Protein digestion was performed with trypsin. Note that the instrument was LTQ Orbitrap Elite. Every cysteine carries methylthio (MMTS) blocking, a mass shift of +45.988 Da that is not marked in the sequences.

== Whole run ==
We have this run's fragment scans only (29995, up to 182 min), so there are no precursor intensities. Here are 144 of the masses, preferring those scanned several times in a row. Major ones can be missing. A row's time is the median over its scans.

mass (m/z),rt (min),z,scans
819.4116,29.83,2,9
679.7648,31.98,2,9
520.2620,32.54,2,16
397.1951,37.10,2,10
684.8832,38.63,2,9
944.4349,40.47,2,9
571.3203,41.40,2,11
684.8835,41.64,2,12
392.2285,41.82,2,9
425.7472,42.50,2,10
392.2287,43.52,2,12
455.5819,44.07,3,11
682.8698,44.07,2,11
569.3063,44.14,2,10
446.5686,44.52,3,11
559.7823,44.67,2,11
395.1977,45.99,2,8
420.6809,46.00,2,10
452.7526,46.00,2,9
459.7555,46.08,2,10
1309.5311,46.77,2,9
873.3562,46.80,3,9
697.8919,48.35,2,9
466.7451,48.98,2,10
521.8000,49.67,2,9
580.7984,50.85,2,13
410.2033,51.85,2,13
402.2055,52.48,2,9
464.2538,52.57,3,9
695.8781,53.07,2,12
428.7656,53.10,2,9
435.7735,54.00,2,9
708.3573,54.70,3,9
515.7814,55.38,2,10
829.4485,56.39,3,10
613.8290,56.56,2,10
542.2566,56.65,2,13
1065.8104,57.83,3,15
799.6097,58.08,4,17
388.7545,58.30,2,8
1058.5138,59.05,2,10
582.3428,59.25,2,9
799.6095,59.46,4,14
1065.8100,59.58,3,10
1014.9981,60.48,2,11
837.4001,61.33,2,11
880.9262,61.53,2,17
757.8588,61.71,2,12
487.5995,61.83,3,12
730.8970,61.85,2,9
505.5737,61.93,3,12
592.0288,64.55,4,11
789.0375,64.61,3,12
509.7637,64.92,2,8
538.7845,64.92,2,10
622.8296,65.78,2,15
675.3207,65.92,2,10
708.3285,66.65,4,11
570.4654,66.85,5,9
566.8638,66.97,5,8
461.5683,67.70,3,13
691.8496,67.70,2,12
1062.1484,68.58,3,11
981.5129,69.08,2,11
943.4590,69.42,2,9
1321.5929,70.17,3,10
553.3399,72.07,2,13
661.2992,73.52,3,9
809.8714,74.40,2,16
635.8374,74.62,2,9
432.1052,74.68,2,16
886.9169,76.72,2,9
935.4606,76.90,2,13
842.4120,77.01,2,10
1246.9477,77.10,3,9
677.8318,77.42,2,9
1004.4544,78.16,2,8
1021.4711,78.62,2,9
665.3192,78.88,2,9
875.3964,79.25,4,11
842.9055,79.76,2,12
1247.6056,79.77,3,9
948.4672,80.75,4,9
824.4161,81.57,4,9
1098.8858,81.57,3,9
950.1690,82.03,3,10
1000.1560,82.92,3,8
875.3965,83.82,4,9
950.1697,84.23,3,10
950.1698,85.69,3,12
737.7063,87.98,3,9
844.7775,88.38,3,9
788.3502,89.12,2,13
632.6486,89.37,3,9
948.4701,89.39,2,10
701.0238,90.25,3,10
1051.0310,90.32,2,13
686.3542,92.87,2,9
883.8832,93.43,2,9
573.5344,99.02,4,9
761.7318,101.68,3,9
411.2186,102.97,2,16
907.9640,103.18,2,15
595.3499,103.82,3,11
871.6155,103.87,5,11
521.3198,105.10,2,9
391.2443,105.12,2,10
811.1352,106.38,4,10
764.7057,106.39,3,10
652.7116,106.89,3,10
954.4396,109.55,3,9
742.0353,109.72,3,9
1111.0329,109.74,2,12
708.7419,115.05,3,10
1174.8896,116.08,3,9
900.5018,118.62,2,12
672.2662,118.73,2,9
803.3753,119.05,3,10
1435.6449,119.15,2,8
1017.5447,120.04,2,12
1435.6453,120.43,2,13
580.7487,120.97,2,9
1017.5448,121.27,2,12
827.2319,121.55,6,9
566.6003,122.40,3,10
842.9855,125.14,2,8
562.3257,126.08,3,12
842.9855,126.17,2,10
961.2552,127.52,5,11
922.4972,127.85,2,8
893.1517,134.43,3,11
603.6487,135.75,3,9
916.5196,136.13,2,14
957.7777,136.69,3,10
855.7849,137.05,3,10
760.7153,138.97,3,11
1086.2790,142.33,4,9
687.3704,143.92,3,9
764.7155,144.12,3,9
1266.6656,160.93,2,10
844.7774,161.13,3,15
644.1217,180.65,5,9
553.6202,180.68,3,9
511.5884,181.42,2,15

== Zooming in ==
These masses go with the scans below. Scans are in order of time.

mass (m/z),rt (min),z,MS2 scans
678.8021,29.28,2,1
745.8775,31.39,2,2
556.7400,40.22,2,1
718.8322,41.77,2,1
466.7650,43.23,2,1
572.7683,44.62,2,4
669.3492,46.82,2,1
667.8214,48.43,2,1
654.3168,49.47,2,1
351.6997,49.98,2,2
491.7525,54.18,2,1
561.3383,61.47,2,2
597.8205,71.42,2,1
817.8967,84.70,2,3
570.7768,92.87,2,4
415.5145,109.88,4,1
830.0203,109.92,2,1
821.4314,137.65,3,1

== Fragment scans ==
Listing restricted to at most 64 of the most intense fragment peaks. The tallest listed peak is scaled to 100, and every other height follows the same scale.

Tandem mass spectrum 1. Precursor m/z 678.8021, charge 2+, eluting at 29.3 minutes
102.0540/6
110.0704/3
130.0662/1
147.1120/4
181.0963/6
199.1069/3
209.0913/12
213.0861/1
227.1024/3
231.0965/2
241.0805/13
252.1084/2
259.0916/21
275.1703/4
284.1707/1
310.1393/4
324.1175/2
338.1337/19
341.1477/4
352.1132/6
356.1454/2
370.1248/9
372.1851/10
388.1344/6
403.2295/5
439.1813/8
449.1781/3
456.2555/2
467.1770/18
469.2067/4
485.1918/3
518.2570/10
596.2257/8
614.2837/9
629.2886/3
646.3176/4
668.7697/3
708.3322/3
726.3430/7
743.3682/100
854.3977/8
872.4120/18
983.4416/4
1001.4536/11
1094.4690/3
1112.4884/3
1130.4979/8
Peak annotations:
a1 102.0540
y1 147.1120
a2 199.1069
b2-H2O 209.0913
b2 227.1024
internal EE-CO 231.0965
internal EE-H2O 241.0805
internal EE 259.0916
y2 275.1703
b3-H2O 338.1337
internal PQD 341.1477
b3 356.1454
internal EEE-H2O 370.1248
y6²⁺ 372.1851
internal EEE 388.1344
y3 403.2295
b4-H2O 467.1770
internal PQDQ 469.2067
b4 485.1918
y4 518.2570
b5-H2O 596.2257
y10²⁺ 614.2837
y5-NH3 629.2886
y5 646.3176
y6-NH3 726.3430
y6 743.3682
y7-H2O 854.3977
y7 872.4120
y8-H2O 983.4416
y8 1001.4536
y9-H2O 1112.4884
y9 1130.4979
Matches:
1. EPEEEPQDQQK (0.99)

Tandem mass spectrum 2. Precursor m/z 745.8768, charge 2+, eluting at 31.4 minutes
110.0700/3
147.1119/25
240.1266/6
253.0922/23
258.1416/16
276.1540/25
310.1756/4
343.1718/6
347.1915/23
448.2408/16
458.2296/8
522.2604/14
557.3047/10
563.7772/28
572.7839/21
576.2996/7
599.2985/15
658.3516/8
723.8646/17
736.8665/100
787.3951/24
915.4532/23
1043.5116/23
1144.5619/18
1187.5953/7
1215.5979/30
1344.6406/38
Peak annotations:
y1 147.1119
y2-H2O 258.1416
y2 276.1540
b3 343.1718
y3 347.1915
y4 448.2408
b8²⁺ 458.2296
b9²⁺ 522.2604
b5 557.3047
b10-H2O²⁺ 563.7772
b10²⁺ 572.7839
y5 576.2996
b11-H2O²⁺ 599.2985
b6 658.3516
precursor-H2O²⁺ 736.8665
b7 787.3951
b8 915.4532
b9 1043.5116
b10 1144.5619
a11 1187.5953
b11 1215.5979
b12 1344.6406
Matches:
1. RGELTTEQQTAEK (0.75)

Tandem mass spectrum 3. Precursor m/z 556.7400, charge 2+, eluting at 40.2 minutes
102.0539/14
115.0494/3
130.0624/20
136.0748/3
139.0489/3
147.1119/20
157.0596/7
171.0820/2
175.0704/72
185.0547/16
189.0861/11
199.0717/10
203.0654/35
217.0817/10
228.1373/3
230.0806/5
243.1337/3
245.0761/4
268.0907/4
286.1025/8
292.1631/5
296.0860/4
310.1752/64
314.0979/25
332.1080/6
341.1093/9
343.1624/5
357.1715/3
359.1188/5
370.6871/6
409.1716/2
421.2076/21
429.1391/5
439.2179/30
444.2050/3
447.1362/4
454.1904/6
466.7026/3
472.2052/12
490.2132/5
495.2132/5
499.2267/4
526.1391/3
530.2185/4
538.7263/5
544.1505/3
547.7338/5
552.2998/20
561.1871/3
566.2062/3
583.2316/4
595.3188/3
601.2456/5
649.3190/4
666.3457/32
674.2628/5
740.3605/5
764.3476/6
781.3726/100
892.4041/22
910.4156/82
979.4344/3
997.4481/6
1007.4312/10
Peak annotations:
imm(E) 102.0539
imm(Y) 136.0748
y1 147.1119
a2 175.0704
b2-H2O 185.0547
internal SE-CO 189.0861
internal SE-H2O 199.0717
b2 203.0654
internal SE 217.0817
internal LE 243.1337
internal ED 245.0761
y2-H2O 292.1631
y2 310.1752
b3-H2O 314.0979
b3 332.1080
internal EDN-H2O 341.1093
internal DNL 343.1624
internal EDN 359.1188
y3-H2O 421.2076
y3 439.2179
b4 447.1362
internal EDNL 472.2052
y8²⁺ 499.2267
b5-NH3 544.1505
precursor-H2O²⁺ 547.7338
y4 552.2998
y5-NH3 649.3190
y5 666.3457
b6 674.2628
y6-NH3 764.3476
y6 781.3726
y7-H2O 892.4041
y7 910.4156
y8-H2O 979.4344
y8 997.4481
Matches:
1. DSEDNLEYK (0.99)

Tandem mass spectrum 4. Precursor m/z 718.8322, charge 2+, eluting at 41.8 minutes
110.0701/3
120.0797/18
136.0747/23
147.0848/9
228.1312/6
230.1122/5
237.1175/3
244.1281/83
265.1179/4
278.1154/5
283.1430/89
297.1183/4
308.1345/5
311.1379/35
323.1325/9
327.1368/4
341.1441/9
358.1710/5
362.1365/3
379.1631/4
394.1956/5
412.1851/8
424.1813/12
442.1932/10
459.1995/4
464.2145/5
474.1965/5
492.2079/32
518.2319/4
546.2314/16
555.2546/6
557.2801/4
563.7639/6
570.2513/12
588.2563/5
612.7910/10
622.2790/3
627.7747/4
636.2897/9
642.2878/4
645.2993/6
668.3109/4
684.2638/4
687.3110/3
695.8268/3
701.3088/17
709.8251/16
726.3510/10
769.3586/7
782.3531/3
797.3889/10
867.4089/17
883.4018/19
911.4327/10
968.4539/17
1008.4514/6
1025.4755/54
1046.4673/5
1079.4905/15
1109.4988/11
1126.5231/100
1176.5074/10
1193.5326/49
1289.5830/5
Peak annotations:
imm(F) 120.0797
imm(Y) 136.0747
y2 244.1281
internal YT 265.1179
a2 283.1430
b2 311.1379
y3-NH3 341.1441
y3 358.1710
internal YTGG 379.1631
b3 412.1851
internal PDNP 424.1813
y11-NH3²⁺ 555.2546
y11²⁺ 563.7639
y5 570.2513
y12-H2O²⁺ 636.2897
y12²⁺ 645.2993
precursor-H2O²⁺ 709.8251
y6 726.3510
y7 797.3889
b8 867.4089
y8 911.4327
y9 968.4539
y10-NH3 1008.4514
y10 1025.4755
b10 1079.4905
y11-NH3 1109.4988
y11 1126.5231
b11-NH3 1176.5074
b11 1193.5326
y12 1289.5830
Matches:
1. FYTGGNARPDNPQ (0.99)

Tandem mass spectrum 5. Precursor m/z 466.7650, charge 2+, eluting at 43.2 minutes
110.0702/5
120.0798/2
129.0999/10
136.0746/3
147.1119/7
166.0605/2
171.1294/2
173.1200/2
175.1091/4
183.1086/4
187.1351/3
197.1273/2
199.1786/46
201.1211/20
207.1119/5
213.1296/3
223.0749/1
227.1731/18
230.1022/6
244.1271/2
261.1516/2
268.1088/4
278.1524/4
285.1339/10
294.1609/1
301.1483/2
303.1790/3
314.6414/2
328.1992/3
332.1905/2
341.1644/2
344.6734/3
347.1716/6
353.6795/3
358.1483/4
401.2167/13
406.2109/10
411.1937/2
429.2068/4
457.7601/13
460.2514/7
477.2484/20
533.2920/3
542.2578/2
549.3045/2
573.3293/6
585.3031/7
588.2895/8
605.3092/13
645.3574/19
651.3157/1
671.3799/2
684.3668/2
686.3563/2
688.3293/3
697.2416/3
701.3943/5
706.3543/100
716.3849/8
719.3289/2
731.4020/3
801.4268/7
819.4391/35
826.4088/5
Peak annotations:
y1 147.1119
a2 199.1786
b2 227.1731
y2 278.1524
internal TQA 301.1483
y7-H2O²⁺ 344.6734
y7²⁺ 353.6795
y8-H2O²⁺ 401.2167
y4 406.2109
precursor-H2O²⁺ 457.7601
y5 477.2484
y6 605.3092
y7 706.3543
y8-H2O 801.4268
y8 819.4391
Matches:
1. ILTQAGAMK (0.99)

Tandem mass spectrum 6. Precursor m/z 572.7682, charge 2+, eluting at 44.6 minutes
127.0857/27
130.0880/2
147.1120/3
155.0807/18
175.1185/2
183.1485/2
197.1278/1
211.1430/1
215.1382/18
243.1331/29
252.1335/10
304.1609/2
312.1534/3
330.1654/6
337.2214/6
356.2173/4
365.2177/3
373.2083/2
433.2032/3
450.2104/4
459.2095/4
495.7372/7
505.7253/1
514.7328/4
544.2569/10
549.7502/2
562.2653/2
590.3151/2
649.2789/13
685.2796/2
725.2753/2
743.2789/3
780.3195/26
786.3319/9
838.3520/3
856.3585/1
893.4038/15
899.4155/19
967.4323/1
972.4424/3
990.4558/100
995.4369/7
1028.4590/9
Peak annotations:
a2 127.0857
b2 155.0807
y1 175.1185
internal PI-CO 183.1485
internal PI 211.1430
b3 252.1335
y2 304.1609
a4 337.2214
b4 365.2177
y3 433.2032
y9²⁺ 544.2569
y5 649.2789
y6 780.3195
y7 893.4038
y8-H2O 972.4424
y8 990.4558
Matches:
1. GPPIMTDEER (0.99)

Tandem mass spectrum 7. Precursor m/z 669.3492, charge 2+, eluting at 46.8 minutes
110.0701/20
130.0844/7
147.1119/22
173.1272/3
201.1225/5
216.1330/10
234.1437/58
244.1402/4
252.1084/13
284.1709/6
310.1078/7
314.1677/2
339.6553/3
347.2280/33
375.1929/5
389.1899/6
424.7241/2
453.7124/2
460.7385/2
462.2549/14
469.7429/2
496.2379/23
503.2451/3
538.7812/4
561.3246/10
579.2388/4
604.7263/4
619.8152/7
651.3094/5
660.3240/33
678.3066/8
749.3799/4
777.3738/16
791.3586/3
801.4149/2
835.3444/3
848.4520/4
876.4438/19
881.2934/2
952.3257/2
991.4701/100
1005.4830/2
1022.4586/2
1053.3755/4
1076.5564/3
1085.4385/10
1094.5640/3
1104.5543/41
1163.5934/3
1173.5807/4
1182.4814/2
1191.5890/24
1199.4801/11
Peak annotations: nothing assigned
Matches: unidentified

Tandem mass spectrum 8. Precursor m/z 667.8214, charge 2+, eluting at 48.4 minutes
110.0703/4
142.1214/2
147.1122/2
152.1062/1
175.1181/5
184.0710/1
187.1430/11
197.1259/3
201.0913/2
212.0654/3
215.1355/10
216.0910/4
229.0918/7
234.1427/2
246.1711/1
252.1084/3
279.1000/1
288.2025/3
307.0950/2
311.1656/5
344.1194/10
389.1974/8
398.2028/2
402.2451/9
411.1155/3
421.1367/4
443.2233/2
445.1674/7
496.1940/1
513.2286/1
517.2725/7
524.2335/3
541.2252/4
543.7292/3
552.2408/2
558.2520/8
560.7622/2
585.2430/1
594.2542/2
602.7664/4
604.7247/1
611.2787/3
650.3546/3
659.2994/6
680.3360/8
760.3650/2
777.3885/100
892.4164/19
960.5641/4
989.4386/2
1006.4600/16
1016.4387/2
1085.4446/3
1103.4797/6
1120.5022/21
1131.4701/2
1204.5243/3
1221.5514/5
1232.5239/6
Peak annotations:
y1 175.1181
a2 187.1430
b2-H2O 197.1259
b2 215.1355
internal NN 229.0918
internal YD 279.1000
y2 288.2025
internal NND 344.1194
y6²⁺ 389.1974
y3 402.2451
b4 443.2233
internal TNND 445.1674
y4 517.2725
b5-NH3 541.2252
y9-NH3²⁺ 552.2408
b5 558.2520
y10-NH3²⁺ 602.7664
y10²⁺ 611.2787
precursor-NH3²⁺ 659.2994
y5 680.3360
y6-NH3 760.3650
y6 777.3885
y7 892.4164
y8-NH3 989.4386
y8 1006.4600
y9-NH3 1103.4797
y9 1120.5022
y10-NH3 1204.5243
y10 1221.5514
Matches:
1. LTNNDPYDNIR (0.99)

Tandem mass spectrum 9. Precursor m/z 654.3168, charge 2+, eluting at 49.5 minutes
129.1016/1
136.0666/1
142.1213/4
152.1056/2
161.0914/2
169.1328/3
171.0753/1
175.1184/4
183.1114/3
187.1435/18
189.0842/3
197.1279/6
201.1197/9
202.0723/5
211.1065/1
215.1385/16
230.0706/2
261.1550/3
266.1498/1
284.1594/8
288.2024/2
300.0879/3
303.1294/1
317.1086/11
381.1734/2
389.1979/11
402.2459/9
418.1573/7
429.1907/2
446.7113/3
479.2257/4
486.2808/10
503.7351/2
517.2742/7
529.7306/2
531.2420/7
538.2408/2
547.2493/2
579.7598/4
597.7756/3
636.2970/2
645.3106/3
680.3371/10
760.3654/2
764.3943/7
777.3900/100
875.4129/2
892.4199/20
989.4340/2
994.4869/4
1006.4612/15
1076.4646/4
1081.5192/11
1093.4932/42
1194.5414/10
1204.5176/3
Peak annotations:
y1 175.1184
a2 187.1435
b2-H2O 197.1279
b2 215.1385
b3-H2O 284.1594
y2 288.2024
internal TSN 303.1294
internal SND 317.1086
y6²⁺ 389.1979
y3 402.2459
internal TSND 418.1573
y7²⁺ 446.7113
y8²⁺ 503.7351
y4 517.2742
b5 531.2420
y9-H2O²⁺ 538.2408
y9²⁺ 547.2493
y10²⁺ 597.7756
precursor-H2O²⁺ 645.3106
y5 680.3371
y6-NH3 760.3654
y6 777.3900
y7 892.4199
y8-NH3 989.4340
y8 1006.4612
y9-NH3 1076.4646
y9 1093.4932
y10 1194.5414
Matches:
1. LTSNDPYDNIR (0.99)

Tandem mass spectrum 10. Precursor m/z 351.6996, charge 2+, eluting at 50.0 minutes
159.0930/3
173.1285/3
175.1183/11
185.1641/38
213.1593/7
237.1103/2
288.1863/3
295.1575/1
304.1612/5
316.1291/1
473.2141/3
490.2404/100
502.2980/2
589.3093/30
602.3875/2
Peak annotations:
y1 175.1183
a2 185.1641
b2 213.1593
y5-NH3²⁺ 237.1103
y6²⁺ 295.1575
internal GGSN 316.1291
y5-NH3 473.2141
y5 490.2404
y6 589.3093
Matches:
1. LVGGSNR (0.90)

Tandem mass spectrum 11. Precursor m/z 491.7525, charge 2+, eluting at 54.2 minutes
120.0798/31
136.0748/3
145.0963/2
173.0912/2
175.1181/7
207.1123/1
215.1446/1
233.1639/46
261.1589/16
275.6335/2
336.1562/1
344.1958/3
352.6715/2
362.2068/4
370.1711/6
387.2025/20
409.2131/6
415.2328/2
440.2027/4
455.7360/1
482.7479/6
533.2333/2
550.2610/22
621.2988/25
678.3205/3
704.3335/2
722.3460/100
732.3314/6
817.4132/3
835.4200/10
Peak annotations:
imm(F) 120.0798
imm(Y) 136.0748
internal TA-CO 145.0963
internal TA 173.0912
y1 175.1181
a2 233.1639
b2 261.1589
y4²⁺ 275.6335
internal TAY 336.1562
b3-H2O 344.1958
y6-H2O²⁺ 352.6715
b3 362.2068
y3-NH3 370.1711
y3 387.2025
y7-H2O²⁺ 409.2131
b4-H2O 415.2328
precursor-H2O²⁺ 482.7479
y4-NH3 533.2333
y4 550.2610
y5 621.2988
y6-H2O 704.3335
y6 722.3460
y7-H2O 817.4132
Matches:
1. FLTAYPDR (0.99)

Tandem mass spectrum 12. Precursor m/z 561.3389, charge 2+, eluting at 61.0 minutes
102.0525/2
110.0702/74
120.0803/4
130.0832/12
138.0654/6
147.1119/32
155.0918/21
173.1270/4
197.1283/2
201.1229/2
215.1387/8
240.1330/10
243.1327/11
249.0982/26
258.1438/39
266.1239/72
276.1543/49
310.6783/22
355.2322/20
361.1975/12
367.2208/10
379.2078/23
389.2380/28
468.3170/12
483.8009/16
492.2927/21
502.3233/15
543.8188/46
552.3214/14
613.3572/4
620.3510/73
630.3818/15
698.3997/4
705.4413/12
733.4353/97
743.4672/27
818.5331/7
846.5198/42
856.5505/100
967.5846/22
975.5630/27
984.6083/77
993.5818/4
Peak annotations:
imm(H) 110.0702
y1 147.1119
internal IE-CO 215.1387
internal IE 243.1327
b2-NH3 249.0982
y2-H2O 258.1438
b2 266.1239
y2 276.1543
b5²⁺ 310.6783
internal QLL 355.2322
b3-H2O 361.1975
b6²⁺ 367.2208
b3 379.2078
y3 389.2380
internal LLQI 468.3170
y8-H2O²⁺ 483.8009
b4 492.2927
y4 502.3233
y5-NH3 613.3572
b5 620.3510
y5 630.3818
a6 705.4413
b6 733.4353
y6 743.4672
b7 846.5198
y7 856.5505
y8-NH3 967.5846
b8 975.5630
y8 984.6083
Matches:
1. HQLLQIIEK (0.99)

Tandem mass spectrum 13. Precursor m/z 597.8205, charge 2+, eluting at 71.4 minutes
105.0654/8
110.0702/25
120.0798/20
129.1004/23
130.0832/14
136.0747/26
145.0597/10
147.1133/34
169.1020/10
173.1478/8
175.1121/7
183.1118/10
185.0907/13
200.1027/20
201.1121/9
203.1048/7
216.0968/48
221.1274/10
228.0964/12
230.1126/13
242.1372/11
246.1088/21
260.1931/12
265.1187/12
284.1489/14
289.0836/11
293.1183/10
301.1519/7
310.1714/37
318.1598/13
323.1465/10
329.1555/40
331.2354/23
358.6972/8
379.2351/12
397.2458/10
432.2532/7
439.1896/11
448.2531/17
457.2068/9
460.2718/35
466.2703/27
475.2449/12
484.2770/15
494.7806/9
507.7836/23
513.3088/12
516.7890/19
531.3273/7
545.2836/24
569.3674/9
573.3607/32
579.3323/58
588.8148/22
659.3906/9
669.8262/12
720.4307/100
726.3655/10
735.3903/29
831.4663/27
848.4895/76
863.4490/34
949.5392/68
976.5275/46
Peak annotations:
imm(F) 120.0798
b2 145.0597
y1 147.1133
internal TT-H2O 185.0907
internal TT 203.1048
b3-H2O 228.0964
internal TQ 230.1126
b3 246.1088
y2 260.1931
y3 331.2354
b5-H2O 457.2068
y4 460.2718
y8-H2O²⁺ 466.2703
y9-H2O²⁺ 516.7890
y5 573.3607
precursor-H2O²⁺ 588.8148
y6 720.4307
y7-NH3 831.4663
y7 848.4895
y8 949.5392
Matches:
1. SGTTQFIEAIK (0.99)

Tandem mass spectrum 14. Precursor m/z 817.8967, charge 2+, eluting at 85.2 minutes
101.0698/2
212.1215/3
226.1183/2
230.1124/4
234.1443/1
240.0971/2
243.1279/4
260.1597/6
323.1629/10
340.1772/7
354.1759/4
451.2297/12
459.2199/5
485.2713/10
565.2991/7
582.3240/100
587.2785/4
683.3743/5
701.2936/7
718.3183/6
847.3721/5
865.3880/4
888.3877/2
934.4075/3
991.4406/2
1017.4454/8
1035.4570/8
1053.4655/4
Peak annotations:
a1 101.0698
internal PQ 226.1183
b2 230.1124
y2 260.1597
internal PQQ 354.1759
internal PPQQ 451.2297
b4 459.2199
y4 485.2713
y5-NH3 565.2991
y5 582.3240
b5 587.2785
y6 683.3743
b6-NH3 701.2936
b6 718.3183
b7-H2O 847.3721
b7 865.3880
b8-H2O 934.4075
b9-H2O 1035.4570
b9 1053.4655
Matches:
1. QTQTQMFSTPPQQL (0.99)

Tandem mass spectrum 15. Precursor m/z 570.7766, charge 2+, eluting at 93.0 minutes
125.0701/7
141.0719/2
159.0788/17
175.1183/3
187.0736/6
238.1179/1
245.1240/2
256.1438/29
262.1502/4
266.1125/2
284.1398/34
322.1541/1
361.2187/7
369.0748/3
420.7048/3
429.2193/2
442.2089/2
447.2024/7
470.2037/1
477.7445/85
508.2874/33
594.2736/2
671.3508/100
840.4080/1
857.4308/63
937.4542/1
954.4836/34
Peak annotations:
a2 159.0788
y1 175.1183
b2 187.0736
y2-NH3 245.1240
internal PW-CO 256.1438
y2 262.1502
b3-H2O 266.1125
internal PW 284.1398
y3 361.2187
y6-NH3²⁺ 420.7048
y6²⁺ 429.2193
a4 442.2089
internal PWY 447.2024
b4 470.2037
y7²⁺ 477.7445
y4 508.2874
internal PWYF 594.2736
y5 671.3508
y6-NH3 840.4080
y6 857.4308
y7-NH3 937.4542
y7 954.4836
Matches:
1. DAPWYFVSR (0.99)

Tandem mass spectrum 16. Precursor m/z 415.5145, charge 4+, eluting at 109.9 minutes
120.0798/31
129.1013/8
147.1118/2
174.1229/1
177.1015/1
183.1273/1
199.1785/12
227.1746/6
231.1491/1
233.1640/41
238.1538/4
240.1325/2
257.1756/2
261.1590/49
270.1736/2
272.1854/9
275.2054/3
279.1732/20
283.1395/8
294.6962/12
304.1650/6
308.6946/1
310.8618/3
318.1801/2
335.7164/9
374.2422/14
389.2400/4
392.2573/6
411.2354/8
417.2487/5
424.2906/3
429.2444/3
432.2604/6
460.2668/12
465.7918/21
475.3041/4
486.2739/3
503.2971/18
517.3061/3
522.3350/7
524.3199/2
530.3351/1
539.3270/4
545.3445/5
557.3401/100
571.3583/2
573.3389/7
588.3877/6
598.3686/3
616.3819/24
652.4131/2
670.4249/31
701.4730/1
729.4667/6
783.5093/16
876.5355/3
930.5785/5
Peak annotations:
imm(F) 120.0798
y1-H2O 129.1013
y1 147.1118
internal LL-CO 199.1785
internal LL 227.1746
internal FL-CO 233.1640
internal FL 261.1590
y2 275.2054
y5²⁺ 279.1732
internal PGQ 283.1395
internal VGF 304.1650
b6²⁺ 308.6946
y8³⁺ 310.8618
internal GFL 318.1801
y6²⁺ 335.7164
internal FLL 374.2422
y7²⁺ 392.2573
internal PGQK 411.2354
internal VGFL 417.2487
internal KVGF 432.2604
y8²⁺ 465.7918
a5 475.3041
b5-NH3 486.2739
b5 503.2971
y9²⁺ 522.3350
y5 557.3401
a6 588.3877
b6-H2O 598.3686
b6 616.3819
y11²⁺ 652.4131
y6 670.4249
a7 701.4730
b7 729.4667
y7 783.5093
b8 876.5355
y8 930.5785
Matches:
1. AKVGFLLFLLPGQKK (0.99)

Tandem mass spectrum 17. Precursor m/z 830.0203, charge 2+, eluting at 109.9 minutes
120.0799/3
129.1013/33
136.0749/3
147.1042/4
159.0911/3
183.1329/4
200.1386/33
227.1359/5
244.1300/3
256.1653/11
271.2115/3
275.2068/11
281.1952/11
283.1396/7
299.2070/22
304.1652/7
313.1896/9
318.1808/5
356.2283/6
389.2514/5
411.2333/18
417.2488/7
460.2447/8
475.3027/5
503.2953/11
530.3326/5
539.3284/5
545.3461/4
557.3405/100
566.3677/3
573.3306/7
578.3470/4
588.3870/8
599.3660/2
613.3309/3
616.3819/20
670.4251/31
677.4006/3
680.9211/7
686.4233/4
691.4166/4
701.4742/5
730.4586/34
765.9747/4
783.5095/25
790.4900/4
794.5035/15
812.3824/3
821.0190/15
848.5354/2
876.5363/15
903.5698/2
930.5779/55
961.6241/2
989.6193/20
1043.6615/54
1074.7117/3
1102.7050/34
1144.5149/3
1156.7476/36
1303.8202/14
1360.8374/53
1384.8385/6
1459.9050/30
Same neutral mass as scan 16, in a different charge state and at about the same time. The peaks in common include that scan's b5, b6, b8, y2, y5, y6, y7 and y8.
Peak annotations:
imm(F) 120.0799
y1-H2O 129.1013
b2 200.1386
a3 271.2115
y2 275.2068
b3-H2O 281.1952
internal PGQ 283.1396
b3 299.2070
internal VGF 304.1652
internal GFL 318.1808
b4 356.2283
internal PGQK 411.2333
internal VGFL 417.2488
a5 475.3027
b5 503.2953
y5 557.3405
a6 588.3870
b6 616.3819
y6 670.4251
y12²⁺ 680.9211
y13²⁺ 730.4586
y7 783.5095
y14²⁺ 794.5035
precursor-H2O²⁺ 821.0190
a8 848.5354
b8 876.5363
y8 930.5779
a9 961.6241
b9 989.6193
y9 1043.6615
a10 1074.7117
b10 1102.7050
y10 1156.7476
y11 1303.8202
y12 1360.8374
b13 1384.8385
y13 1459.9050
Matches:
1. AKVGFLLFLLPGQKK (0.99)

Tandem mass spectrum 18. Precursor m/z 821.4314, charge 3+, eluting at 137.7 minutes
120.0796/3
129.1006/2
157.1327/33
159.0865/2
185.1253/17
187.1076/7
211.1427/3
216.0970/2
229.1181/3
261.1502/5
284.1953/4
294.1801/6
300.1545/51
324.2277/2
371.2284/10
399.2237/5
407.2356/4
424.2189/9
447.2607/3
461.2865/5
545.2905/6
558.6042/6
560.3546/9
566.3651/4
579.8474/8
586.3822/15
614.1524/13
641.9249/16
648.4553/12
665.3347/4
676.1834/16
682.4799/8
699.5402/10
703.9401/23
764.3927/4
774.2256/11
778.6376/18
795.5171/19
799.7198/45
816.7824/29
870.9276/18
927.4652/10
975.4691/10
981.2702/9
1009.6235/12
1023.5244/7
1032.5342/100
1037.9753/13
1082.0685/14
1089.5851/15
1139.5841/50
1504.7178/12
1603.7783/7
Peak annotations:
imm(F) 120.0796
y1-H2O 129.1006
a2 157.1327
b2 185.1253
internal PI 211.1427
internal ID 229.1181
y2 294.1801
b3 300.1545
internal PII 324.2277
a4 371.2284
b4 399.2237
internal PIIH 461.2865
y9²⁺ 545.2905
internal PIIHV 560.3546
y15²⁺ 870.9276
y16²⁺ 927.4652
y18-H2O²⁺ 1023.5244
y18²⁺ 1032.5342
y19²⁺ 1082.0685
y9 1089.5851
y20²⁺ 1139.5841
y13 1504.7178
y14 1603.7783
Matches:
1. AIDVPIIHVNADDPDLVEEIFK (0.90)

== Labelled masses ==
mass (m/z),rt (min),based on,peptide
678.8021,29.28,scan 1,EPEEEPQDQQK
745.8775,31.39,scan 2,RGELTTEQQTAEK (uncertain)
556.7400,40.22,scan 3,DSEDNLEYK
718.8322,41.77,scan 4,FYTGGNARPDNPQ
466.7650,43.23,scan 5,ILTQAGAMK
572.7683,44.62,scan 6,GPPIMTDEER
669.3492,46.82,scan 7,not assigned
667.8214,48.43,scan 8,LTNNDPYDNIR
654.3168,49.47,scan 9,LTSNDPYDNIR
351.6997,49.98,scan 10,LVGGSNR
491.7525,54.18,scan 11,FLTAYPDR
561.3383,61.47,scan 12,HQLLQIIEK
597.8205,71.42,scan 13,SGTTQFIEAIK
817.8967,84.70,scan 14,QTQTQMFSTPPQQL
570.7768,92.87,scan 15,DAPWYFVSR
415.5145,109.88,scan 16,AKVGFLLFLLPGQKK
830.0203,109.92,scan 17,AKVGFLLFLLPGQKK
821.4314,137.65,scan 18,AIDVPIIHVNADDPDLVEEIFK